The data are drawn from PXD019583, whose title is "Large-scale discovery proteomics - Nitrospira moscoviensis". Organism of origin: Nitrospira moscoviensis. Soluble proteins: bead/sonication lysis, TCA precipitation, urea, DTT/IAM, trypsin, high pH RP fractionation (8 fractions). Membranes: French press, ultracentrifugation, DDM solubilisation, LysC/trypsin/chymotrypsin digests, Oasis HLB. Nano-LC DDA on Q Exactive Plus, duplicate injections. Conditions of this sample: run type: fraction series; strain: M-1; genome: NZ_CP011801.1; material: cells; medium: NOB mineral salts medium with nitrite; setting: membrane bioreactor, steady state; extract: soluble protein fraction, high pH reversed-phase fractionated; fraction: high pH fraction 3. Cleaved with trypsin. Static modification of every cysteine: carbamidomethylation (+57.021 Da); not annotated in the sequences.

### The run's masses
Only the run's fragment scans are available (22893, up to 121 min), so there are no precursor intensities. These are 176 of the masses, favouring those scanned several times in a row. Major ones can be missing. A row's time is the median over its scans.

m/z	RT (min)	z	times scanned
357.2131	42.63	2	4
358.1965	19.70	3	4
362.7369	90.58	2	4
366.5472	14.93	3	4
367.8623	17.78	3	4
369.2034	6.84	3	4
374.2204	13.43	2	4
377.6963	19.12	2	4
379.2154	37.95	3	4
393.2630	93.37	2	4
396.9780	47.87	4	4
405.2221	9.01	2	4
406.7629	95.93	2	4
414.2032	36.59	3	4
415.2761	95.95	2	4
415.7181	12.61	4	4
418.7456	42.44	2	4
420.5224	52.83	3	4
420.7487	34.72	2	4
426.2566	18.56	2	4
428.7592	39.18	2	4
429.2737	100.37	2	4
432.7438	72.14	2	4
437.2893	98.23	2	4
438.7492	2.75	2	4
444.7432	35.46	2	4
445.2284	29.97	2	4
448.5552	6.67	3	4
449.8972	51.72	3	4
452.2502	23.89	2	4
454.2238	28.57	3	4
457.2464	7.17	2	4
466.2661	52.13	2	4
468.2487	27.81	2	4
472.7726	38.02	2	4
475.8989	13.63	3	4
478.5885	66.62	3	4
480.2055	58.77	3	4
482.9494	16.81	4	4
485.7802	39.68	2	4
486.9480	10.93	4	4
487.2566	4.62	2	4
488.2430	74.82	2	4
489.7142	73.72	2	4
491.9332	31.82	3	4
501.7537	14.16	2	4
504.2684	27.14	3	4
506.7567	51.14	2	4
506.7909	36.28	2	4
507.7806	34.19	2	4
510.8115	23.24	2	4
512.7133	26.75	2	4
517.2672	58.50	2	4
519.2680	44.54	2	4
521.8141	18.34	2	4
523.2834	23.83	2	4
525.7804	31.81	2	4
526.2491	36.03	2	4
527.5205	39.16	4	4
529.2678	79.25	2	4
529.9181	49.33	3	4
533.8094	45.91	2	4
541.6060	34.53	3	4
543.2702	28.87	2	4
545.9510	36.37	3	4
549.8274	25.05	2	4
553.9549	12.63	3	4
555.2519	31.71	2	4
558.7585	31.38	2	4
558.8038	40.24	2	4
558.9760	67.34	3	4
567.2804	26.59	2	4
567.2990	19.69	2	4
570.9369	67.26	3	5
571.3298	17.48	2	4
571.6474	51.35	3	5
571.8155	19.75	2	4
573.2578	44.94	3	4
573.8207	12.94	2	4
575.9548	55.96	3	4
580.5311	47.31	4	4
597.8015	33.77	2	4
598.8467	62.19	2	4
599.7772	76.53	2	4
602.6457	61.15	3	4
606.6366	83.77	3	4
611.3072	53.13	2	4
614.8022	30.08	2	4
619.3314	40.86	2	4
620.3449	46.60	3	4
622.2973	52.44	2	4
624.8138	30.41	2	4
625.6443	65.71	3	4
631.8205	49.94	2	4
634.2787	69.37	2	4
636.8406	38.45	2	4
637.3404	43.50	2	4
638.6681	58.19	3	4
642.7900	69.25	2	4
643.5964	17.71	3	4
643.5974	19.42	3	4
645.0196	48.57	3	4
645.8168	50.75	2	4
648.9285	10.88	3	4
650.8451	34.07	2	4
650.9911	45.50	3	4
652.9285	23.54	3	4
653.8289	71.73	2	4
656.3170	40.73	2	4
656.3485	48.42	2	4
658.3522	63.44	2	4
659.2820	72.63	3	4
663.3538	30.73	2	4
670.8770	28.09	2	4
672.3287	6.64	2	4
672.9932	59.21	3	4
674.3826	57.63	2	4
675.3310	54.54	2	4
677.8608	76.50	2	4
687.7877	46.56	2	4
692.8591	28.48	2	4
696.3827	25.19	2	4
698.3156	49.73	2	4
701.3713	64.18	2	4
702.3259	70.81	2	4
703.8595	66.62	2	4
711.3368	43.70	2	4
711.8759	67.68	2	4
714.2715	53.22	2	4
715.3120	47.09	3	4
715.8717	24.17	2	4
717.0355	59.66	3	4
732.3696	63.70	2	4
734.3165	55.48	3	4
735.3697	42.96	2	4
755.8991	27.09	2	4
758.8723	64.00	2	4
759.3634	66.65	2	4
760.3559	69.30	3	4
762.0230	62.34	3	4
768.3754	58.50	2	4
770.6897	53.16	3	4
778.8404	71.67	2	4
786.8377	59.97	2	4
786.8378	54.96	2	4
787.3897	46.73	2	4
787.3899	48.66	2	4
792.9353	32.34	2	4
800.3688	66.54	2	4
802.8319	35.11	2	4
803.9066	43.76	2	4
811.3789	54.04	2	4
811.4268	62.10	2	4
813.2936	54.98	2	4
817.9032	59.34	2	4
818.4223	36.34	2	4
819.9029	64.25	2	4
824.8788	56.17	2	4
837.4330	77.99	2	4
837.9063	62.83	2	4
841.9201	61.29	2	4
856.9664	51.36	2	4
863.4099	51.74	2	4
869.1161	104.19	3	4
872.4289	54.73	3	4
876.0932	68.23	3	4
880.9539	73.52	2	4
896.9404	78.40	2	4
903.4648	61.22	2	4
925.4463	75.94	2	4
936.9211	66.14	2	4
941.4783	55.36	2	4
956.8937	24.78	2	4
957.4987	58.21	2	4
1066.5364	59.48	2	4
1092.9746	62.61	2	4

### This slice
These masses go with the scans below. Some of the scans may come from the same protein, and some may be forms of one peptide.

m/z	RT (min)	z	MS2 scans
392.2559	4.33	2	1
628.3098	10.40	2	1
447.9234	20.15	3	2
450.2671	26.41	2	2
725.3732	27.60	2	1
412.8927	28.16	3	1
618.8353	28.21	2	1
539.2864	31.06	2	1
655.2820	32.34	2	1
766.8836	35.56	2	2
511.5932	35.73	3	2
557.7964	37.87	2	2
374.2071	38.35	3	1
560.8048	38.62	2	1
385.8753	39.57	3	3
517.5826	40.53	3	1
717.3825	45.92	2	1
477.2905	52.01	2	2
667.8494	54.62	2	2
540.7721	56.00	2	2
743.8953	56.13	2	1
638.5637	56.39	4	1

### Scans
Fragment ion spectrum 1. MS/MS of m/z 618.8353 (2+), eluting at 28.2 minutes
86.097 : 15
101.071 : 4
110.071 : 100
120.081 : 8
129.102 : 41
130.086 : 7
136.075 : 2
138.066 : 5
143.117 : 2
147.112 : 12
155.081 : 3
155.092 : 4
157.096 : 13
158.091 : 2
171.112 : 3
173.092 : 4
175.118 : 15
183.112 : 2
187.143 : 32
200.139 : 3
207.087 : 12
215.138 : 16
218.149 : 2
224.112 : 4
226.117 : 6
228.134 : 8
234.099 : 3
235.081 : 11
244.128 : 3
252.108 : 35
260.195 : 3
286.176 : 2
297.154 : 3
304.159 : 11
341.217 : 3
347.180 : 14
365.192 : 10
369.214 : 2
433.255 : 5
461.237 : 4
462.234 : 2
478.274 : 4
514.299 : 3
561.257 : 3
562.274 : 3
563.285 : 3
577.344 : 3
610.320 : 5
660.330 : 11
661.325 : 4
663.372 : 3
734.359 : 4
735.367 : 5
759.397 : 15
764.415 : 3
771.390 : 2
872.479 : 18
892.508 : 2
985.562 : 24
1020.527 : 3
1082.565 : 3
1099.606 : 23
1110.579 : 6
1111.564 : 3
Identified fragments: 175.118 (y1 +R); 304.159 (y2 +E); 561.257 (y4 +QE); 660.330 (y5 +V); 759.397 (y6 +V); 872.479 (y7 +L); 985.562 (y8 +L); 1099.606 (y9 +N); 252.108 (b2 +HN); 365.192 (b3 +L); 478.274 (b4 +L); 577.344 (b5 +V); 158.091 (y1-NH3); 234.099 (b2-H2O); 235.081 (b2-NH3); 347.180 (b3-H2O); 224.112 (a2); 610.320 (prec-NH3++); 200.139 (internal NL-CO); 228.134 (internal NL); 341.217 (internal NLL); 86.097 (L/I immonium); 101.071 (Q immonium); 110.071 (H immonium)
Candidate: HNLLVVQEER (0.99)
Protein: Outer membrane lipoprotein-sorting protein (NITMOv2_1466, A0A0K2GAB4)

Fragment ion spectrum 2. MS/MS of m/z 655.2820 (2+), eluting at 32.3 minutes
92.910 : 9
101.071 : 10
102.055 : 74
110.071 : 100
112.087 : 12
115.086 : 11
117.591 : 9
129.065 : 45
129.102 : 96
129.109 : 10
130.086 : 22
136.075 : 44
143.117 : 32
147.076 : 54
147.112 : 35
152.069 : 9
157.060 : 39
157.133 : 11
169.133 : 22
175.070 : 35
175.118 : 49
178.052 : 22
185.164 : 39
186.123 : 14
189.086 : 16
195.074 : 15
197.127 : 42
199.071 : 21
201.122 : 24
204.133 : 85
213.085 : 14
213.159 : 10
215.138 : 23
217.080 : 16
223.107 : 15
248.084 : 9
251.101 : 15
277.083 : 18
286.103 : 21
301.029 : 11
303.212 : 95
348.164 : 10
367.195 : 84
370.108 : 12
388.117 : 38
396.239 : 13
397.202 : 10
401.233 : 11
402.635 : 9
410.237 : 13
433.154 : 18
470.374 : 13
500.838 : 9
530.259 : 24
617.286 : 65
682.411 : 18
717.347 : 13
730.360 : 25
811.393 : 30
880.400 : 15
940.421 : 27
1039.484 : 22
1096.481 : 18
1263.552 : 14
Identified fragments: 147.112 (y1 +K); 204.133 (y2 +G); 367.195 (y3 +Y); 530.259 (y4 +Y); 617.286 (y5 +S); 175.070 (b2 +SS); 433.154 (b4 +EE); 129.102 (y1-H2O); 130.086 (y1-NH3); 186.123 (y2-H2O); 157.060 (b2-H2O); 286.103 (b3-H2O); 147.076 (a2); 102.055 (E immonium); 136.075 (Y immonium)
Candidate: SSEEM(+15.99)ISYYGK (0.99)
Protein: Enolase (eno, A0A0K2GFS9)

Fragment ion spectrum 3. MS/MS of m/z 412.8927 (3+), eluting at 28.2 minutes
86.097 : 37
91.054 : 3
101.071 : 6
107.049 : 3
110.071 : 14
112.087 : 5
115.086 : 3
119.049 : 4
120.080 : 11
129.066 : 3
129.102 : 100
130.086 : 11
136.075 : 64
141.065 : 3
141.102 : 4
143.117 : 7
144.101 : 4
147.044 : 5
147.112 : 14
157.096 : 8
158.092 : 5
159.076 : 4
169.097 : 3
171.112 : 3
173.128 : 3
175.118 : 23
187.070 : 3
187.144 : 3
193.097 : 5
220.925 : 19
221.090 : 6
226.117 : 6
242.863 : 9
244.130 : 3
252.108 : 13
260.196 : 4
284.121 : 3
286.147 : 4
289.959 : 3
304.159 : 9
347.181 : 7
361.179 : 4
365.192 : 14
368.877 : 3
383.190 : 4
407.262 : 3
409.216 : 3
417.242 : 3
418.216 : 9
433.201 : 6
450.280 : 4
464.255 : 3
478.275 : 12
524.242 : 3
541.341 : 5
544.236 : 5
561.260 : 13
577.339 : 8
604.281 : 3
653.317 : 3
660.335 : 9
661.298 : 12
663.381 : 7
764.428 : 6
Same neutral mass as scan 1, in a different charge state and at about the same time. Recurring here: that scan's b2, b3, b4, b5, y1, y2, y4 and y5.
Identified fragments: 175.118 (y1 +R); 304.159 (y2 +E); 433.201 (y3 +E); 561.260 (y4 +Q); 660.335 (y5 +V); 252.108 (b2 +HN); 365.192 (b3 +L); 478.275 (b4 +L); 577.339 (b5 +V); 158.092 (y1-NH3); 286.147 (y2-H2O); 544.236 (y4-NH3); 347.181 (b3-H2O); 450.280 (a4); 86.097 (L/I immonium); 101.071 (Q immonium); 110.071 (H immonium); 112.087 (R-NH3 immonium)
Candidate: HNLLVVQEER (0.99)
Protein: Outer membrane lipoprotein-sorting protein (NITMOv2_1466, A0A0K2GAB4)

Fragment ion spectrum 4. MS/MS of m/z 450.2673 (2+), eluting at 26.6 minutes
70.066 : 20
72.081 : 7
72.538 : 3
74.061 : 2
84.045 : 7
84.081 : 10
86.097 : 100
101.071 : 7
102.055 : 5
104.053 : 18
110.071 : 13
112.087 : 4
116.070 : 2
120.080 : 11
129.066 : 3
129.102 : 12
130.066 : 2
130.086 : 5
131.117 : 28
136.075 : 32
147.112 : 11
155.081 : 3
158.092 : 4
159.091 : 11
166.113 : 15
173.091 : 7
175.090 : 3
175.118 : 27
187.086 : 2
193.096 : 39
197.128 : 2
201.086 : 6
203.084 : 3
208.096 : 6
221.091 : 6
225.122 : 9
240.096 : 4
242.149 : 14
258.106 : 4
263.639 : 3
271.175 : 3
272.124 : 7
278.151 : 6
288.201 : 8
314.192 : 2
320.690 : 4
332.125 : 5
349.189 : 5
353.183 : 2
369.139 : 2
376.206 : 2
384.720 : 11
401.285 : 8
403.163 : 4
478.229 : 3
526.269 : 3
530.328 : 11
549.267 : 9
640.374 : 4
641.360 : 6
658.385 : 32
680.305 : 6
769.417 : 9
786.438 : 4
Identified fragments: 175.118 (y1 +R); 288.201 (y2 +L); 401.285 (y3 +I); 530.328 (y4 +E); 658.385 (y5 +Q); 786.438 (y6 +Q); 242.149 (b2 +LQ); 158.092 (y1-NH3); 271.175 (y2-NH3); 640.374 (y5-H2O); 641.360 (y5-NH3); 320.690 (y5-H2O++); 769.417 (y6-NH3); 384.720 (y6-H2O++); 225.122 (b2-NH3); 353.183 (b3-NH3); 240.096 (internal QE-H2O); 258.106 (internal QE); 84.045 (E-H2O immonium); 86.097 (L/I immonium); 101.071 (Q immonium); 102.055 (E immonium); 112.087 (R-NH3 immonium)
Candidate: LQQEILR (0.99)
Protein: Uncharacterized protein (NITMOv2_3574, A0A0K2GGA4)
Further peaks fit a co-eluting peptide: GYMAEAMK/2 at m/z 450.70, with 147.112 (y1); 221.091 (b2); 278.151 (y2); 349.189 (y3); 478.229 (y4); 549.267 (y5); 680.305 (y6)

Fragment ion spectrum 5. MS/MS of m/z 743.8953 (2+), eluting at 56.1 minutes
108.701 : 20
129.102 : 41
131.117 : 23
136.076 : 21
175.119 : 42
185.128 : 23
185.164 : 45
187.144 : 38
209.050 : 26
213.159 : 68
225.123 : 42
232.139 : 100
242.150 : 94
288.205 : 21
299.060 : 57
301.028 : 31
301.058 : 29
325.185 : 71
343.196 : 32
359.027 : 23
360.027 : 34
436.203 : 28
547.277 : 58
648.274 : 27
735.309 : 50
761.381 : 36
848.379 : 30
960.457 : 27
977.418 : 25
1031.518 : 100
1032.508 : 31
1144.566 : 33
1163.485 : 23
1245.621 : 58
Identified fragments: 175.119 (y1 +R); 232.139 (y2 +G); 547.277 (y5 +SID); 761.381 (y7 +VD); 960.457 (y9 +AQ); 1031.518 (y10 +A); 1245.621 (y12 +TI); 242.150 (b2 +LQ); 343.196 (b3 +T); 225.123 (b2-NH3); 325.185 (b3-H2O); 185.128 (internal IA)
Candidate: LQTIAAQVDSIDGR (0.99)
Protein: L,D-TPase catalytic domain-containing protein (NITMOv2_0278, A0A0K2G7X8)

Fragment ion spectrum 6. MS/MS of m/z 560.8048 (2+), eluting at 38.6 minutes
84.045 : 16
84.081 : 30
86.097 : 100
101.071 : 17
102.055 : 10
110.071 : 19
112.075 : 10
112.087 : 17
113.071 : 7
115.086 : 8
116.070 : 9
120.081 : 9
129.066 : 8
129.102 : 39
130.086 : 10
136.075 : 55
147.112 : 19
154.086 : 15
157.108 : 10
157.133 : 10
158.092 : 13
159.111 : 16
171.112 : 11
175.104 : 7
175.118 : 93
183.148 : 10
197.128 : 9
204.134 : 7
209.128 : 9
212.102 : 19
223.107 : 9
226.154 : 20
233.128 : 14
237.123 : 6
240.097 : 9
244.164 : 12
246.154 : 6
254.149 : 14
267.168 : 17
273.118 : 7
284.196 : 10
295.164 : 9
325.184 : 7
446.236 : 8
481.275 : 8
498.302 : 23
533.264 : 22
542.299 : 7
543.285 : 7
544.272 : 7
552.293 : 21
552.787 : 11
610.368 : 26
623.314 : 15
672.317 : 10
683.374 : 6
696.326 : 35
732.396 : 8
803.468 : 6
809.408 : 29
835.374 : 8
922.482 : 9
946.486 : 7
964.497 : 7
Identified fragments: 175.118 (y1 +R); 623.314 (y5); 964.497 (y8 +LLD); 498.302 (b4); 732.396 (b6 +AY); 946.486 (b8 +VD); 157.108 (y1-H2O); 158.092 (y1-NH3); 273.118 (y2-NH3); 481.275 (b4-NH3); 552.293 (prec-NH3++); 86.097 (L/I immonium); 112.087 (R-NH3 immonium); 136.075 (Y immonium)
Candidate: RLLDAYVDR (0.95)
Protein: CopG family transcriptional regulator (NITMOv2_3938, A0A0K2GH82)

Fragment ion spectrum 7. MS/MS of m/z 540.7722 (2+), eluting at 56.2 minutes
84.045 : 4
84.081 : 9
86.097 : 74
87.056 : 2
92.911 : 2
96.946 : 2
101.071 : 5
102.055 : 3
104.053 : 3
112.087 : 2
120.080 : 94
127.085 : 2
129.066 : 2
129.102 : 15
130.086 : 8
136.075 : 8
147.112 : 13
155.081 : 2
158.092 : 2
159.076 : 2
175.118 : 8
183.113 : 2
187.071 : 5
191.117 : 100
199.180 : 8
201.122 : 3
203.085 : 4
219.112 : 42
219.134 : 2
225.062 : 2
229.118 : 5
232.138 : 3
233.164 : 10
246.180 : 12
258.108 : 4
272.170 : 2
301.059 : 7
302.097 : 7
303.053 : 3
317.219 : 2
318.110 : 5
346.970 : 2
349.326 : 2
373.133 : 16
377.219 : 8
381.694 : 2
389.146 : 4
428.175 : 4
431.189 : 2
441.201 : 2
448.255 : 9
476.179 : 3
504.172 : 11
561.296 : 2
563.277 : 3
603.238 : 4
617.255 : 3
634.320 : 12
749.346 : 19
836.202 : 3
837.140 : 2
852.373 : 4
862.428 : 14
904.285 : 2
Identified fragments: 147.112 (y1 +K); 246.180 (y2 +V); 377.219 (y3 +M); 448.255 (y4 +A); 563.277 (y5 +D); 634.320 (y6 +A); 749.346 (y7 +D); 862.428 (y8 +L); 219.112 (b2 +AF); 129.102 (y1-H2O); 130.086 (y1-NH3); 191.117 (a2); 159.076 (internal DA-CO); 187.071 (internal DA); 201.122 (internal LD-CO); 203.085 (internal AM); 229.118 (internal LD); 258.108 (internal ADA); 302.097 (internal DAD); 318.110 (internal DAM); 373.133 (internal DADA); 389.146 (internal ADAM); 84.081 (K-NH3 immonium); 86.097 (L/I immonium); 104.053 (M immonium); 120.080 (F immonium)
Candidate: AFLDADAMVK (0.99)
Protein: Activator of Hsp90 ATPase 1 family protein (NITMOv2_1380, A0A0K2GB41)

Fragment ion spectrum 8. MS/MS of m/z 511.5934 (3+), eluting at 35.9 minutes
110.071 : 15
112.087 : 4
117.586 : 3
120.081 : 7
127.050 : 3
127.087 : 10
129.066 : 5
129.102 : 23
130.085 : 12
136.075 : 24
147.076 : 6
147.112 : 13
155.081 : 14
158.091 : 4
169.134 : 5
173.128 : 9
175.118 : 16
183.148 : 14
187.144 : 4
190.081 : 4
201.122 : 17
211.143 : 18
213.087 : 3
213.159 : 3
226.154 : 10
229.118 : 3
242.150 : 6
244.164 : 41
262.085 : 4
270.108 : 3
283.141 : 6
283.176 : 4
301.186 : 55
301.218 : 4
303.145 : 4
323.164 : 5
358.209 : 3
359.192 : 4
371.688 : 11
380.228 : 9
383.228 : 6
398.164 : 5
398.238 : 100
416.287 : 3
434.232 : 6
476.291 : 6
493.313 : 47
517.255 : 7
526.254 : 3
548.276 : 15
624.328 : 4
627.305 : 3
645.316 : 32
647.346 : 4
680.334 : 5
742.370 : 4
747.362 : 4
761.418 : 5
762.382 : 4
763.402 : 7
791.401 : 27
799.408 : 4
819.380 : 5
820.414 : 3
Identified fragments: 147.112 (y1 +K); 645.316 (y6); 323.164 (y6++); 742.370 (y7 +P); 371.688 (y7++); 548.276 (b4); 647.346 (b5 +V); 791.401 (b7 +SG); 129.102 (y1-H2O); 130.085 (y1-NH3); 358.209 (y3-H2O); 359.192 (y3-NH3); 627.305 (y6-H2O); 303.145 (b2-NH3); 763.402 (a7); 270.108 (internal PGD); 398.164 (internal PGDQ); 112.087 (R-NH3 immonium); 136.075 (Y immonium)
Candidate: YRLDVSGPPGDQTK (0.90)
Protein: Outer membrane lipoprotein-sorting protein (NITMOv2_1466, A0A0K2GAB4)

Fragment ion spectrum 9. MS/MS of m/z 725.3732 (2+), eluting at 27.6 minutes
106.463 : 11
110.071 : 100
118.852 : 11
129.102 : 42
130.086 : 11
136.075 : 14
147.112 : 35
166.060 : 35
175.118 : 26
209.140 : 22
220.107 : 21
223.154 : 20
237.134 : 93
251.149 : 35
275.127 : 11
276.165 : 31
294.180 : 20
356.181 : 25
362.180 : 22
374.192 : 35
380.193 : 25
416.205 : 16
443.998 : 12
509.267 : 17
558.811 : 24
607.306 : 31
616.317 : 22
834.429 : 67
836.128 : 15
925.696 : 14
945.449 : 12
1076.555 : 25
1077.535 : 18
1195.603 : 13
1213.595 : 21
Identified fragments: 147.112 (y1 +K); 294.180 (y2 +F); 509.267 (y5 +GGT); 834.429 (y8 +PEV); 1076.555 (y10 +LE); 607.306 (y11++ +H); 237.134 (b2 +VH); 374.192 (b3 +H); 616.317 (b5 +LE); 129.102 (y1-H2O); 130.086 (y1-NH3); 1195.603 (y11-H2O); 356.181 (b3-H2O); 209.140 (a2); 223.154 (internal HL-CO); 251.149 (internal HL); 362.180 (internal HLE-H2O); 380.193 (internal HLE); 110.071 (H immonium)
Candidate: VHHLEPEVGGTFK (0.99)
Protein: Activator of Hsp90 ATPase 1 family protein (NITMOv2_1380, A0A0K2GB41)

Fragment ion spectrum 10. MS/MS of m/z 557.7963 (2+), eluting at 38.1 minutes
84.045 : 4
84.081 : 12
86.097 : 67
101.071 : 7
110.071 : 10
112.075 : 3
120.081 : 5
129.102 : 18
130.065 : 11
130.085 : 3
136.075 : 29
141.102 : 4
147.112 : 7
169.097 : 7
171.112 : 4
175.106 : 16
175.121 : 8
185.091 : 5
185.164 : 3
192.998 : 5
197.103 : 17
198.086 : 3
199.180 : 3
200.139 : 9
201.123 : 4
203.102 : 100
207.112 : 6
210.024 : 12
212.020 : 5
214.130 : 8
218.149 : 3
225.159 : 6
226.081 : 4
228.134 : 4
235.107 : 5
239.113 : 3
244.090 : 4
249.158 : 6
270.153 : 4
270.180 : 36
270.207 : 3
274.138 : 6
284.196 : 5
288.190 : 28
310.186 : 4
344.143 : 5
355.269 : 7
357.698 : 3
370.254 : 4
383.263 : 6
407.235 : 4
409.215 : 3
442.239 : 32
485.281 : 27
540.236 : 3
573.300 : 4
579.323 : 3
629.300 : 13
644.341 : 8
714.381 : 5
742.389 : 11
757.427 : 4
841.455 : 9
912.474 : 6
Identified fragments: 203.102 (y2 +PS); 274.138 (y3 +A); 235.107 (b2 +YA); 629.300 (b6); 742.389 (b7 +I); 841.455 (b8 +V); 185.091 (y2-H2O); 207.112 (a2); 270.180 (internal GIV); 284.196 (internal IVA); 407.235 (internal HGIV); 409.215 (internal AVTH); 86.097 (L/I immonium); 110.071 (H immonium); 136.075 (Y immonium)
Candidate: YAVTHGIVAPS (0.99)
Protein: Response regulator, LuxR family (NITMOv2_4017, A0A0K2GHK1)

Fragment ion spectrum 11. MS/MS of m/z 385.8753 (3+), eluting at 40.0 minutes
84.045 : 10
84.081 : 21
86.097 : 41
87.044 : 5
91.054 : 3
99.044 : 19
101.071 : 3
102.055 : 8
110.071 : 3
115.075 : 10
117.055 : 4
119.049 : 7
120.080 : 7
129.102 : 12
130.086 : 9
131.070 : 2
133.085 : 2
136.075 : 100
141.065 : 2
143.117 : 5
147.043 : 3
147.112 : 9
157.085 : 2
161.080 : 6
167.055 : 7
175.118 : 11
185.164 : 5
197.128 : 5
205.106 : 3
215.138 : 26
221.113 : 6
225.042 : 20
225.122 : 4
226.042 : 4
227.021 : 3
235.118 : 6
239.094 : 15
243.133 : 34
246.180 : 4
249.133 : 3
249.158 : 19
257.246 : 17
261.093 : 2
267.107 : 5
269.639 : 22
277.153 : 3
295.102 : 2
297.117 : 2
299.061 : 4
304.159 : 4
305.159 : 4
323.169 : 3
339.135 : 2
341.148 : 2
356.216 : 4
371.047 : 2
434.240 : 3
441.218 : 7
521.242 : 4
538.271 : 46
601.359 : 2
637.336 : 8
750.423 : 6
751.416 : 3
Identified fragments: 175.118 (y1 +R); 304.159 (y2 +E); 441.218 (y3 +H); 221.113 (y3++); 538.271 (y4 +P); 269.639 (y4++); 637.336 (y5 +V); 750.423 (y6 +L); 277.153 (b2 +YL); 521.242 (y4-NH3); 249.158 (a2); 197.128 (internal VP); 215.138 (internal LE-CO); 225.122 (internal LE-H2O); 235.118 (internal PH); 243.133 (internal LE); 267.107 (internal HE); 356.216 (internal LEL); 84.045 (E-H2O immonium); 86.097 (L/I immonium); 102.055 (E immonium); 110.071 (H immonium); 136.075 (Y immonium)
Candidate: YLELVPHER (0.99)
Protein: Activator of Hsp90 ATPase 1 family protein (NITMOv2_1380, A0A0K2GB41)

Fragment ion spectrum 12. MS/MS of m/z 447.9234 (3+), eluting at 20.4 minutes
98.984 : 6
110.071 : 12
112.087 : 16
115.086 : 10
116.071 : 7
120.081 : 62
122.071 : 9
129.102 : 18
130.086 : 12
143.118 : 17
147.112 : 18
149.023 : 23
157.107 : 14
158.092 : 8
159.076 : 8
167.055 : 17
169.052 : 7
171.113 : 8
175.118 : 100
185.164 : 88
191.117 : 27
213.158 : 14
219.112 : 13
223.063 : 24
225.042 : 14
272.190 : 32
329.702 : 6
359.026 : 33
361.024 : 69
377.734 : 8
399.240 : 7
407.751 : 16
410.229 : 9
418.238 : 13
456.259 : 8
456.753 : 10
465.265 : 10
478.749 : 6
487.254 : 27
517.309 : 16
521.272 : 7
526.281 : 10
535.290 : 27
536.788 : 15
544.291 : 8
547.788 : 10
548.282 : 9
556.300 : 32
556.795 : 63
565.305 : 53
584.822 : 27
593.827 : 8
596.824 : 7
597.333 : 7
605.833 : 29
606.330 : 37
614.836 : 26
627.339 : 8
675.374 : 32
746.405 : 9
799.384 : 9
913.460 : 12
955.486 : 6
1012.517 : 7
Identified fragments: 175.118 (y1 +R); 272.190 (y4++ +VIR); 329.702 (y5++ +D); 407.751 (y6++ +R); 465.265 (y7++ +D); 565.305 (y9++ +AE); 614.836 (y10++ +V); 410.229 (y10+++); 213.158 (b2 +IV); 799.384 (b7); 157.107 (y1-H2O); 158.092 (y1-NH3); 399.240 (y6-NH3++); 456.259 (y7-H2O++); 456.753 (y7-NH3++); 521.272 (y8-NH3++); 556.300 (y9-H2O++); 556.795 (y9-NH3++); 605.833 (y10-H2O++); 606.330 (y10-NH3++); 185.164 (a2); 143.118 (internal VA-CO); 171.113 (internal VA); 112.087 (R-NH3 immonium)
Candidate: IVAEDRDVIRR (0.99)
Protein: Uncharacterized protein (NITMOv2_2413, A0A0K2GD02)

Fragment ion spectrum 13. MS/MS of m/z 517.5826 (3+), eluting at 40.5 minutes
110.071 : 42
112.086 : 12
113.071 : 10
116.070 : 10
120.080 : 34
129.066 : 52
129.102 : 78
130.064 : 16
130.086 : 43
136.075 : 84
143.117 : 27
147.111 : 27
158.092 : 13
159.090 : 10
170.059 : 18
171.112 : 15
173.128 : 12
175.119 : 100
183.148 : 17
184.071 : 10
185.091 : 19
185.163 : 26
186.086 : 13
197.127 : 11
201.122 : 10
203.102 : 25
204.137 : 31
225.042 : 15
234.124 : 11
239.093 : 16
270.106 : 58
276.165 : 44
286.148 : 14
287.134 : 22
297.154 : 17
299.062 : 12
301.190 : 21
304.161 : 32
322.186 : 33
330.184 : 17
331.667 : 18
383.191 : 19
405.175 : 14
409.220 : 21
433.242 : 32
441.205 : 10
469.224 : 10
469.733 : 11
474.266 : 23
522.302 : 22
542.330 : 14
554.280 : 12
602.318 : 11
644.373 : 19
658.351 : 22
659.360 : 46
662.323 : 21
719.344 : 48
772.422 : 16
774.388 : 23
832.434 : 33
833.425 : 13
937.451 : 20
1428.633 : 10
Identified fragments: 175.119 (y1 +R); 409.220 (y3 +YA); 522.302 (y4 +L); 659.360 (y5 +H); 330.184 (y5++); 774.388 (y6 +D); 937.451 (y7 +Y); 469.224 (y7++); 554.280 (y9++ +GL); 129.066 (b2 +AG); 186.086 (b3 +G); 158.092 (a3); 110.071 (H immonium); 112.086 (R-NH3 immonium); 136.075 (Y immonium)
Candidate: AGGSGNGLYDHLYAR (0.99)
Protein: Uncharacterized protein (NITMOv2_3574, A0A0K2GGA4)

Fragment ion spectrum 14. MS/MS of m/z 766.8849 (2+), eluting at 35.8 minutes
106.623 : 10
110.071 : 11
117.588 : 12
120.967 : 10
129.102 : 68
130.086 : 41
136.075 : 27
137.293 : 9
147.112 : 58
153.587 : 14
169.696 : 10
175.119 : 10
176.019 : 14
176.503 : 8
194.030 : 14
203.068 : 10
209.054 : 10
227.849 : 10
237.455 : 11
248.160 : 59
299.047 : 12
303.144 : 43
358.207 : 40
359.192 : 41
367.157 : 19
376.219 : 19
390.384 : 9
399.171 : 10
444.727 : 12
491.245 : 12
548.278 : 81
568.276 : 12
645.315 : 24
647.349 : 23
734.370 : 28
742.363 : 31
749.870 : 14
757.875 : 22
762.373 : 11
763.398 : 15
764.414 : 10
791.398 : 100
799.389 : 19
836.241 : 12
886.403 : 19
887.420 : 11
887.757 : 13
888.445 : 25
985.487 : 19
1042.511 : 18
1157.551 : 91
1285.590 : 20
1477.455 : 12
The same neutral mass as scan 8, at another charge and at about the same time. The peaks in common include scan 8's b4, b5, b7, y1, y6 and y7.
Identified fragments: 147.112 (y1 +K); 248.160 (y2 +T); 376.219 (y3 +Q); 491.245 (y4 +D); 645.315 (y6 +PG); 742.363 (y7 +P); 799.389 (y8 +G); 886.403 (y9 +S); 985.487 (y10 +V); 548.278 (b4); 647.349 (b5 +V); 734.370 (b6 +S); 791.398 (b7 +G); 888.445 (b8 +P); 444.727 (b8++); 1042.511 (b10 +PG); 1157.551 (b11 +D); 1285.590 (b12 +Q); 129.102 (y1-H2O); 130.086 (y1-NH3); 358.207 (y3-H2O); 359.192 (y3-NH3); 303.144 (b2-NH3); 763.398 (a7); 757.875 (prec-H2O++); 367.157 (internal PPGD); 136.075 (Y immonium)
Candidate: YRLDVSGPPGDQTK (0.99)
Protein: Outer membrane lipoprotein-sorting protein (NITMOv2_1466, A0A0K2GAB4)

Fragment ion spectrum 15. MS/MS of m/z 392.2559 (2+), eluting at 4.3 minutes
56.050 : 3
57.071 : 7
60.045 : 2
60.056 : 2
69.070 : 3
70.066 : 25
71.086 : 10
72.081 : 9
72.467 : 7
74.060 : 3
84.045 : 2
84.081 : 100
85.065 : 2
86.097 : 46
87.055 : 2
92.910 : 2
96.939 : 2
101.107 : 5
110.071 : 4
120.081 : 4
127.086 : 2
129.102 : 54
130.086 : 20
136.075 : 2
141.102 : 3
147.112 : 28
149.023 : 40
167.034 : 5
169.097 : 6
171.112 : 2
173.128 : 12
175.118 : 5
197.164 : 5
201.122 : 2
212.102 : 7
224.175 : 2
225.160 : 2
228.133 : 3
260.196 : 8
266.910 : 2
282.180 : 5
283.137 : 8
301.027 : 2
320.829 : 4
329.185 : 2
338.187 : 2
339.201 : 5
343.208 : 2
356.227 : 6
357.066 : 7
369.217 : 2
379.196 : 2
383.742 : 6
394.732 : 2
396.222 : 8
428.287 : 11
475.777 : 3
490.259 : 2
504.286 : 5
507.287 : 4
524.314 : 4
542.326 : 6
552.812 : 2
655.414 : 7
Identified fragments: 147.112 (y1 +K); 260.196 (y2 +I); 428.287 (y4 +PA); 542.326 (y5 +N); 655.414 (y6 +L); 356.227 (b3 +KLN); 524.314 (b5 +PA); 129.102 (y1-H2O); 130.086 (y1-NH3); 224.175 (b2-H2O); 225.160 (b2-NH3); 339.201 (b3-NH3); 507.287 (b5-NH3); 101.107 (a1); 383.742 (prec-NH3++); 282.180 (internal PAI); 283.137 (internal NPA); 396.222 (internal LNPA); 70.066 (P immonium); 84.081 (K-NH3 immonium); 86.097 (L/I immonium); 87.055 (N immonium)
Candidate: KLNPAIK (0.99)
Protein: Response regulator, LuxR family (NITMOv2_4017, A0A0K2GHK1)

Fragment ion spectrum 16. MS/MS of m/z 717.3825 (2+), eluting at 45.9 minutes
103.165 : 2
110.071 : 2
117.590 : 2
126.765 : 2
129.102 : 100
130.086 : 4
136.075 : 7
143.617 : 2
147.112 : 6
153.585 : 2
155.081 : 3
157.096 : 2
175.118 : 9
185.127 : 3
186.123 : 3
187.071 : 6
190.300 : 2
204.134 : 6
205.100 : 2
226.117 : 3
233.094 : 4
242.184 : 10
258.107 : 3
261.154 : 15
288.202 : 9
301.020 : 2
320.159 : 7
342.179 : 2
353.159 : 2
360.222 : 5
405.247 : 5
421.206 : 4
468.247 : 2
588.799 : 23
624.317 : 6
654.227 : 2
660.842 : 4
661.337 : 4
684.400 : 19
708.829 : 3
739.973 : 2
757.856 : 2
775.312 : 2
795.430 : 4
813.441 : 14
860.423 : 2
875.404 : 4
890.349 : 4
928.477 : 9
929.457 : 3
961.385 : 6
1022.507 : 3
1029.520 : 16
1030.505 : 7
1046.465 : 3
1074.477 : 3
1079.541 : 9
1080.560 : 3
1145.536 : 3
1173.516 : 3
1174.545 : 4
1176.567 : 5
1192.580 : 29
Identified fragments: 175.118 (y1 +R); 288.202 (y2 +I); 684.400 (y6); 813.441 (y7 +E); 928.477 (y8 +D); 1029.520 (y9 +T); 1192.580 (y10 +Y); 660.842 (y11++ +K); 242.184 (b2 +IK); 405.247 (b3 +Y); 795.430 (y7-H2O); 136.075 (Y immonium)
Candidate: IKYTDEPLGEIR (0.99)
Protein: CopG family transcriptional regulator (NITMOv2_3938, A0A0K2GH82)

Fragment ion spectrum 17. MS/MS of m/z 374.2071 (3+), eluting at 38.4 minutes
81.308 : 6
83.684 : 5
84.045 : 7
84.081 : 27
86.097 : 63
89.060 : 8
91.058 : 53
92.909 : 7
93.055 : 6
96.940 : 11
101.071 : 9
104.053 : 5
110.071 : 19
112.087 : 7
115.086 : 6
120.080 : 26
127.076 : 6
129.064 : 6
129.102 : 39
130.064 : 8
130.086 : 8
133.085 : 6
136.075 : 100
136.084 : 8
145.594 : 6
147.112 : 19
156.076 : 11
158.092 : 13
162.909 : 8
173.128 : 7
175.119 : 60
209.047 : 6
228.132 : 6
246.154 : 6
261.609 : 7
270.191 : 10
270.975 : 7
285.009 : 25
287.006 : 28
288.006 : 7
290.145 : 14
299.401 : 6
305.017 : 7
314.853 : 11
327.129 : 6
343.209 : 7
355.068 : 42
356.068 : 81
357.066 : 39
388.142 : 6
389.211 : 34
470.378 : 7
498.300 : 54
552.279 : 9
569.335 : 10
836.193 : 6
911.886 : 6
Identified fragments: 175.119 (y1 +R); 290.145 (y2 +D); 389.211 (y3 +V); 552.279 (y4 +Y); 270.191 (b2 +RL); 498.300 (b4 +LD); 569.335 (b5 +A); 158.092 (y1-NH3); 86.097 (L/I immonium); 112.087 (R-NH3 immonium); 136.075 (Y immonium)
Candidate: RLLDAYVDR (0.99)
Protein: CopG family transcriptional regulator (NITMOv2_3938, A0A0K2GH82)

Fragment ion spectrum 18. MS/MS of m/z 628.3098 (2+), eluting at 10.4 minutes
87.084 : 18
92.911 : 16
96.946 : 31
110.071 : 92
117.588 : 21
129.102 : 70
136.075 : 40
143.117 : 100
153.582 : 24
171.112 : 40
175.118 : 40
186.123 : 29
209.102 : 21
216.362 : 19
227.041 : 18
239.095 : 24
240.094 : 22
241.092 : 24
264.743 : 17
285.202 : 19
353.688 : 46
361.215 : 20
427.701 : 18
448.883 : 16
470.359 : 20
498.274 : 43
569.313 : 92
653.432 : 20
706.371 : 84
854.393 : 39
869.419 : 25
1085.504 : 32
Identified fragments: 175.118 (y1 +R); 361.215 (y3 +VS); 498.274 (y4 +H); 569.313 (y5 +A); 706.371 (y6 +H); 353.688 (y6++); 1085.504 (y9 +DTY); 171.112 (b2 +AV); 143.117 (a2); 209.102 (internal HA); 110.071 (H immonium); 136.075 (Y immonium)
Candidate: AVDTYHAHVSR (0.99)
Protein: Putative FMN reductase (NITMOv2_0588, A0A0K2G843)

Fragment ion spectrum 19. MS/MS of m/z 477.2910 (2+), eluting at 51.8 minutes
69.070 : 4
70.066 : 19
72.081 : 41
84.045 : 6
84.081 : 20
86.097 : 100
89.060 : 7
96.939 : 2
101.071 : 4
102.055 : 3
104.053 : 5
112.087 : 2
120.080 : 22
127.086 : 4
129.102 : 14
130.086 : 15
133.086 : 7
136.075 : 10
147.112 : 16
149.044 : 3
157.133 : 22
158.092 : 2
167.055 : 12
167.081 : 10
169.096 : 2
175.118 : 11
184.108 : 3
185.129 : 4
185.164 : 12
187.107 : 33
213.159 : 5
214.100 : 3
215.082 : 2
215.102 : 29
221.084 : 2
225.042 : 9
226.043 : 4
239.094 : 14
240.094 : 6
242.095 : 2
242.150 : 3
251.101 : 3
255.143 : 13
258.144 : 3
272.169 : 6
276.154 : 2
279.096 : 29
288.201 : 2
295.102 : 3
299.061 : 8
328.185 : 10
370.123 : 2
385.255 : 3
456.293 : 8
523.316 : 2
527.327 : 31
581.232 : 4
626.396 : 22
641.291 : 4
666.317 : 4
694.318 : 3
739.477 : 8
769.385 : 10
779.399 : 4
Identified fragments: 175.118 (y1 +R); 272.169 (y2 +P); 385.255 (y3 +L); 456.293 (y4 +A); 527.327 (y5 +A); 626.396 (y6 +V); 739.477 (y7 +I); 215.102 (b2 +DV); 328.185 (b3 +I); 158.092 (y1-NH3); 255.143 (y2-NH3); 187.107 (a2); 157.133 (internal AL-CO); 185.129 (internal AL); 185.164 (internal VI-CO); 213.159 (internal VI); 242.150 (internal VAA); 70.066 (P immonium); 72.081 (V immonium); 86.097 (L/I immonium); 112.087 (R-NH3 immonium)
Candidate: DVIVAALPR (0.99)
Protein: Uncharacterized protein (NITMOv2_2413, A0A0K2GD02)

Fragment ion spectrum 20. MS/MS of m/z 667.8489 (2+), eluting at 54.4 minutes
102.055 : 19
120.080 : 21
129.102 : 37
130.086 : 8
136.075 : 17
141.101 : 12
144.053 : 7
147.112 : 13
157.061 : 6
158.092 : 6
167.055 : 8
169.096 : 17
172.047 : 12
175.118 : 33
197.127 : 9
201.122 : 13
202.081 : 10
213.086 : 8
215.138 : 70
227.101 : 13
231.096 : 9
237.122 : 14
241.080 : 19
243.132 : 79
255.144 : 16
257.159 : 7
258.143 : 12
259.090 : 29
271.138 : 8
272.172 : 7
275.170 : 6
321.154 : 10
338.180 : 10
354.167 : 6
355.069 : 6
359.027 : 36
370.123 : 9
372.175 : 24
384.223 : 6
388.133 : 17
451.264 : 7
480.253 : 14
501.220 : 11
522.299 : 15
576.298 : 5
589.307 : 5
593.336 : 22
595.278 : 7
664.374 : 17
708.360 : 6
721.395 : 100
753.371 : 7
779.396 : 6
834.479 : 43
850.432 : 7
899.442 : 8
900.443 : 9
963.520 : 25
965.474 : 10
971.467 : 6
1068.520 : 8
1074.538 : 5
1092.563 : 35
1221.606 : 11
Identified fragments: 175.118 (y1 +R); 338.180 (y2 +Y); 451.264 (y3 +I); 522.299 (y4 +A); 593.336 (y5 +A); 664.374 (y6 +A); 721.395 (y7 +G); 834.479 (y8 +L); 963.520 (y9 +E); 1092.563 (y10 +E); 1221.606 (y11 +E); 243.132 (b2 +IE); 372.175 (b3 +E); 501.220 (b4 +E); 158.092 (y1-NH3); 321.154 (y2-NH3); 354.167 (b3-H2O); 215.138 (a2); 231.096 (internal EE-CO); 241.080 (internal EE-H2O); 259.090 (internal EE); 271.138 (internal GAAA); 370.123 (internal EEE-H2O); 388.133 (internal EEE); 102.055 (E immonium); 136.075 (Y immonium)
Candidate: IEEELGAAAIYR (0.99)
Protein: Enolase (eno, A0A0K2GFS9)

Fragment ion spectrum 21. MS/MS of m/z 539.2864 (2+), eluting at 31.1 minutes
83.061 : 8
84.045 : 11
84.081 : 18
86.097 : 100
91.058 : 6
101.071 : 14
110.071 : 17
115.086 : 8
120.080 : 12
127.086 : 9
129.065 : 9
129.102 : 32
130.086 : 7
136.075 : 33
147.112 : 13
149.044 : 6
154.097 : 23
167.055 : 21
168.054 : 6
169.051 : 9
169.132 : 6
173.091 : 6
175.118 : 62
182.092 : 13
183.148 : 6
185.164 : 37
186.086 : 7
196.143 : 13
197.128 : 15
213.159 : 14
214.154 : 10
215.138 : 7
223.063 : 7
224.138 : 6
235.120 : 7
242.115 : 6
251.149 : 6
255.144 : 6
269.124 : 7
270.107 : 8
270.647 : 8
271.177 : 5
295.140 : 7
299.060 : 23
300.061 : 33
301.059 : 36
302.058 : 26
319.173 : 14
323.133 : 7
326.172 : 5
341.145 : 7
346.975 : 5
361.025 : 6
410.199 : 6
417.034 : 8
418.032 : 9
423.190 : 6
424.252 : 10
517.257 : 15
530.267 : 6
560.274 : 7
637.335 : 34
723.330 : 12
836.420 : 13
Identified fragments: no assignments
Candidate: no confident match

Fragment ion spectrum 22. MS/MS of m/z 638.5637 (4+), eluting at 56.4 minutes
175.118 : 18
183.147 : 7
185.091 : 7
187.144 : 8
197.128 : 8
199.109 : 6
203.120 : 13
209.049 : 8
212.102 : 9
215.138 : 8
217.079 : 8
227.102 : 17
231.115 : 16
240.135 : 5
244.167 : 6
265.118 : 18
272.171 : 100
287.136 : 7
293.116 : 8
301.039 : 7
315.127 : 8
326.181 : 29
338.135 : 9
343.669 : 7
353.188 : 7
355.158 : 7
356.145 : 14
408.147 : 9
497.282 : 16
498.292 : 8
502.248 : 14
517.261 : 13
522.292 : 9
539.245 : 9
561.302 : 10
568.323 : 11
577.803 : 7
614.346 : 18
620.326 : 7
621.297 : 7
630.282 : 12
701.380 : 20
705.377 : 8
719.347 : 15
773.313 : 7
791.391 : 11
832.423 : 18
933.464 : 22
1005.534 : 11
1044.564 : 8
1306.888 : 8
Identified fragments: 175.118 (y1 +R); 497.282 (y5); 568.323 (y6 +A); 705.377 (y7 +H); 353.188 (y7++); 522.292 (y11++); 293.116 (b2 +YE); 408.147 (b3 +D); 577.803 (y12-H2O++); 265.118 (a2)
Candidate: YEDFRPIDDGAVEPVAAHAPAPGR as its M+1 isotope (0.90)
Protein: Outer membrane lipoprotein-sorting protein (NITMOv2_1466, A0A0K2GAB4)

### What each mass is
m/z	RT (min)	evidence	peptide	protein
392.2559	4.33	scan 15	KLNPAIK	Response regulator, LuxR family (A0A0K2GHK1)
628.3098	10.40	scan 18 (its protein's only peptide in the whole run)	AVDTYHAHVSR	Putative FMN reductase (A0A0K2G843) (rests on one peptide)
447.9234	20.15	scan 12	IVAEDRDVIRR	Uncharacterized protein (A0A0K2GD02)
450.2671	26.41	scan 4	LQQEILR	Uncharacterized protein (A0A0K2GGA4)
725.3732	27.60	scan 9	VHHLEPEVGGTFK	Activator of Hsp90 ATPase 1 family protein (A0A0K2GB41)
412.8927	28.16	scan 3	HNLLVVQEER	Outer membrane lipoprotein-sorting protein (A0A0K2GAB4)
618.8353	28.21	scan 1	HNLLVVQEER	Outer membrane lipoprotein-sorting protein (A0A0K2GAB4)
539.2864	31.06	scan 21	unlabelled	-
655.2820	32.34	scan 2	SSEEM(+15.99)ISYYGK	eno
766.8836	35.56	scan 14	YRLDVSGPPGDQTK	Outer membrane lipoprotein-sorting protein (A0A0K2GAB4)
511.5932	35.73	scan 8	YRLDVSGPPGDQTK	Outer membrane lipoprotein-sorting protein (A0A0K2GAB4)
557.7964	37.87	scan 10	YAVTHGIVAPS	Response regulator, LuxR family (A0A0K2GHK1)
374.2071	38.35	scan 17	RLLDAYVDR	CopG family transcriptional regulator (A0A0K2GH82)
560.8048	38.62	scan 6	RLLDAYVDR	CopG family transcriptional regulator (A0A0K2GH82)
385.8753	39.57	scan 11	YLELVPHER	Activator of Hsp90 ATPase 1 family protein (A0A0K2GB41)
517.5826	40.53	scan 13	AGGSGNGLYDHLYAR	Uncharacterized protein (A0A0K2GGA4)
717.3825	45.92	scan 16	IKYTDEPLGEIR	CopG family transcriptional regulator (A0A0K2GH82)
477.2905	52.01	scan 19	DVIVAALPR	Uncharacterized protein (A0A0K2GD02)
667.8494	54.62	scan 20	IEEELGAAAIYR	eno
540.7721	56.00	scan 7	AFLDADAMVK	Activator of Hsp90 ATPase 1 family protein (A0A0K2GB41)
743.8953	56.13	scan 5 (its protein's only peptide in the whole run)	LQTIAAQVDSIDGR	L,D-TPase catalytic domain-containing protein (A0A0K2G7X8) (rests on one peptide)
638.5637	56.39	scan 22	YEDFRPIDDGAVEPVAAHAPAPGR as its M+1 isotope	Outer membrane lipoprotein-sorting protein (A0A0K2GAB4)

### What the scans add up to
- Scans 1, 3, 8, 14 and 22: 3 peptides of Outer membrane lipoprotein-sorting protein (NITMOv2_1466, A0A0K2GAB4). These scans cover residues 183-196, 209-218 and 231-254 of its 294 residues.
- Scans 2 and 20: 2 peptides of Enolase (eno, A0A0K2GFS9). These scans cover residues 265-275 and 408-419 of its 428 residues.
- Scans 4 and 13: 2 peptides of Uncharacterized protein (NITMOv2_3574, A0A0K2GGA4). These scans cover residues 2-16 and 69-75 of its 87 residues.
- Scans 6, 16 and 17: 2 peptides of CopG family transcriptional regulator (NITMOv2_3938, A0A0K2GH82). These scans cover residues 5-16 and 66-74 of its 93 residues.
- Scans 7, 9 and 11: 3 peptides of Activator of Hsp90 ATPase 1 family protein (NITMOv2_1380, A0A0K2GB41). These scans cover residues 22-31, 42-54 and 72-80 of its 148 residues.
- Scans 10 and 15: 2 peptides of Response regulator, LuxR family (NITMOv2_4017, A0A0K2GHK1). These scans cover residues 71-77 and 204-214 of its 214 residues.
- Scans 12 and 19: 2 peptides of Uncharacterized protein (NITMOv2_2413, A0A0K2GD02). These scans cover residues 4-12 and 63-73 of its 100 residues.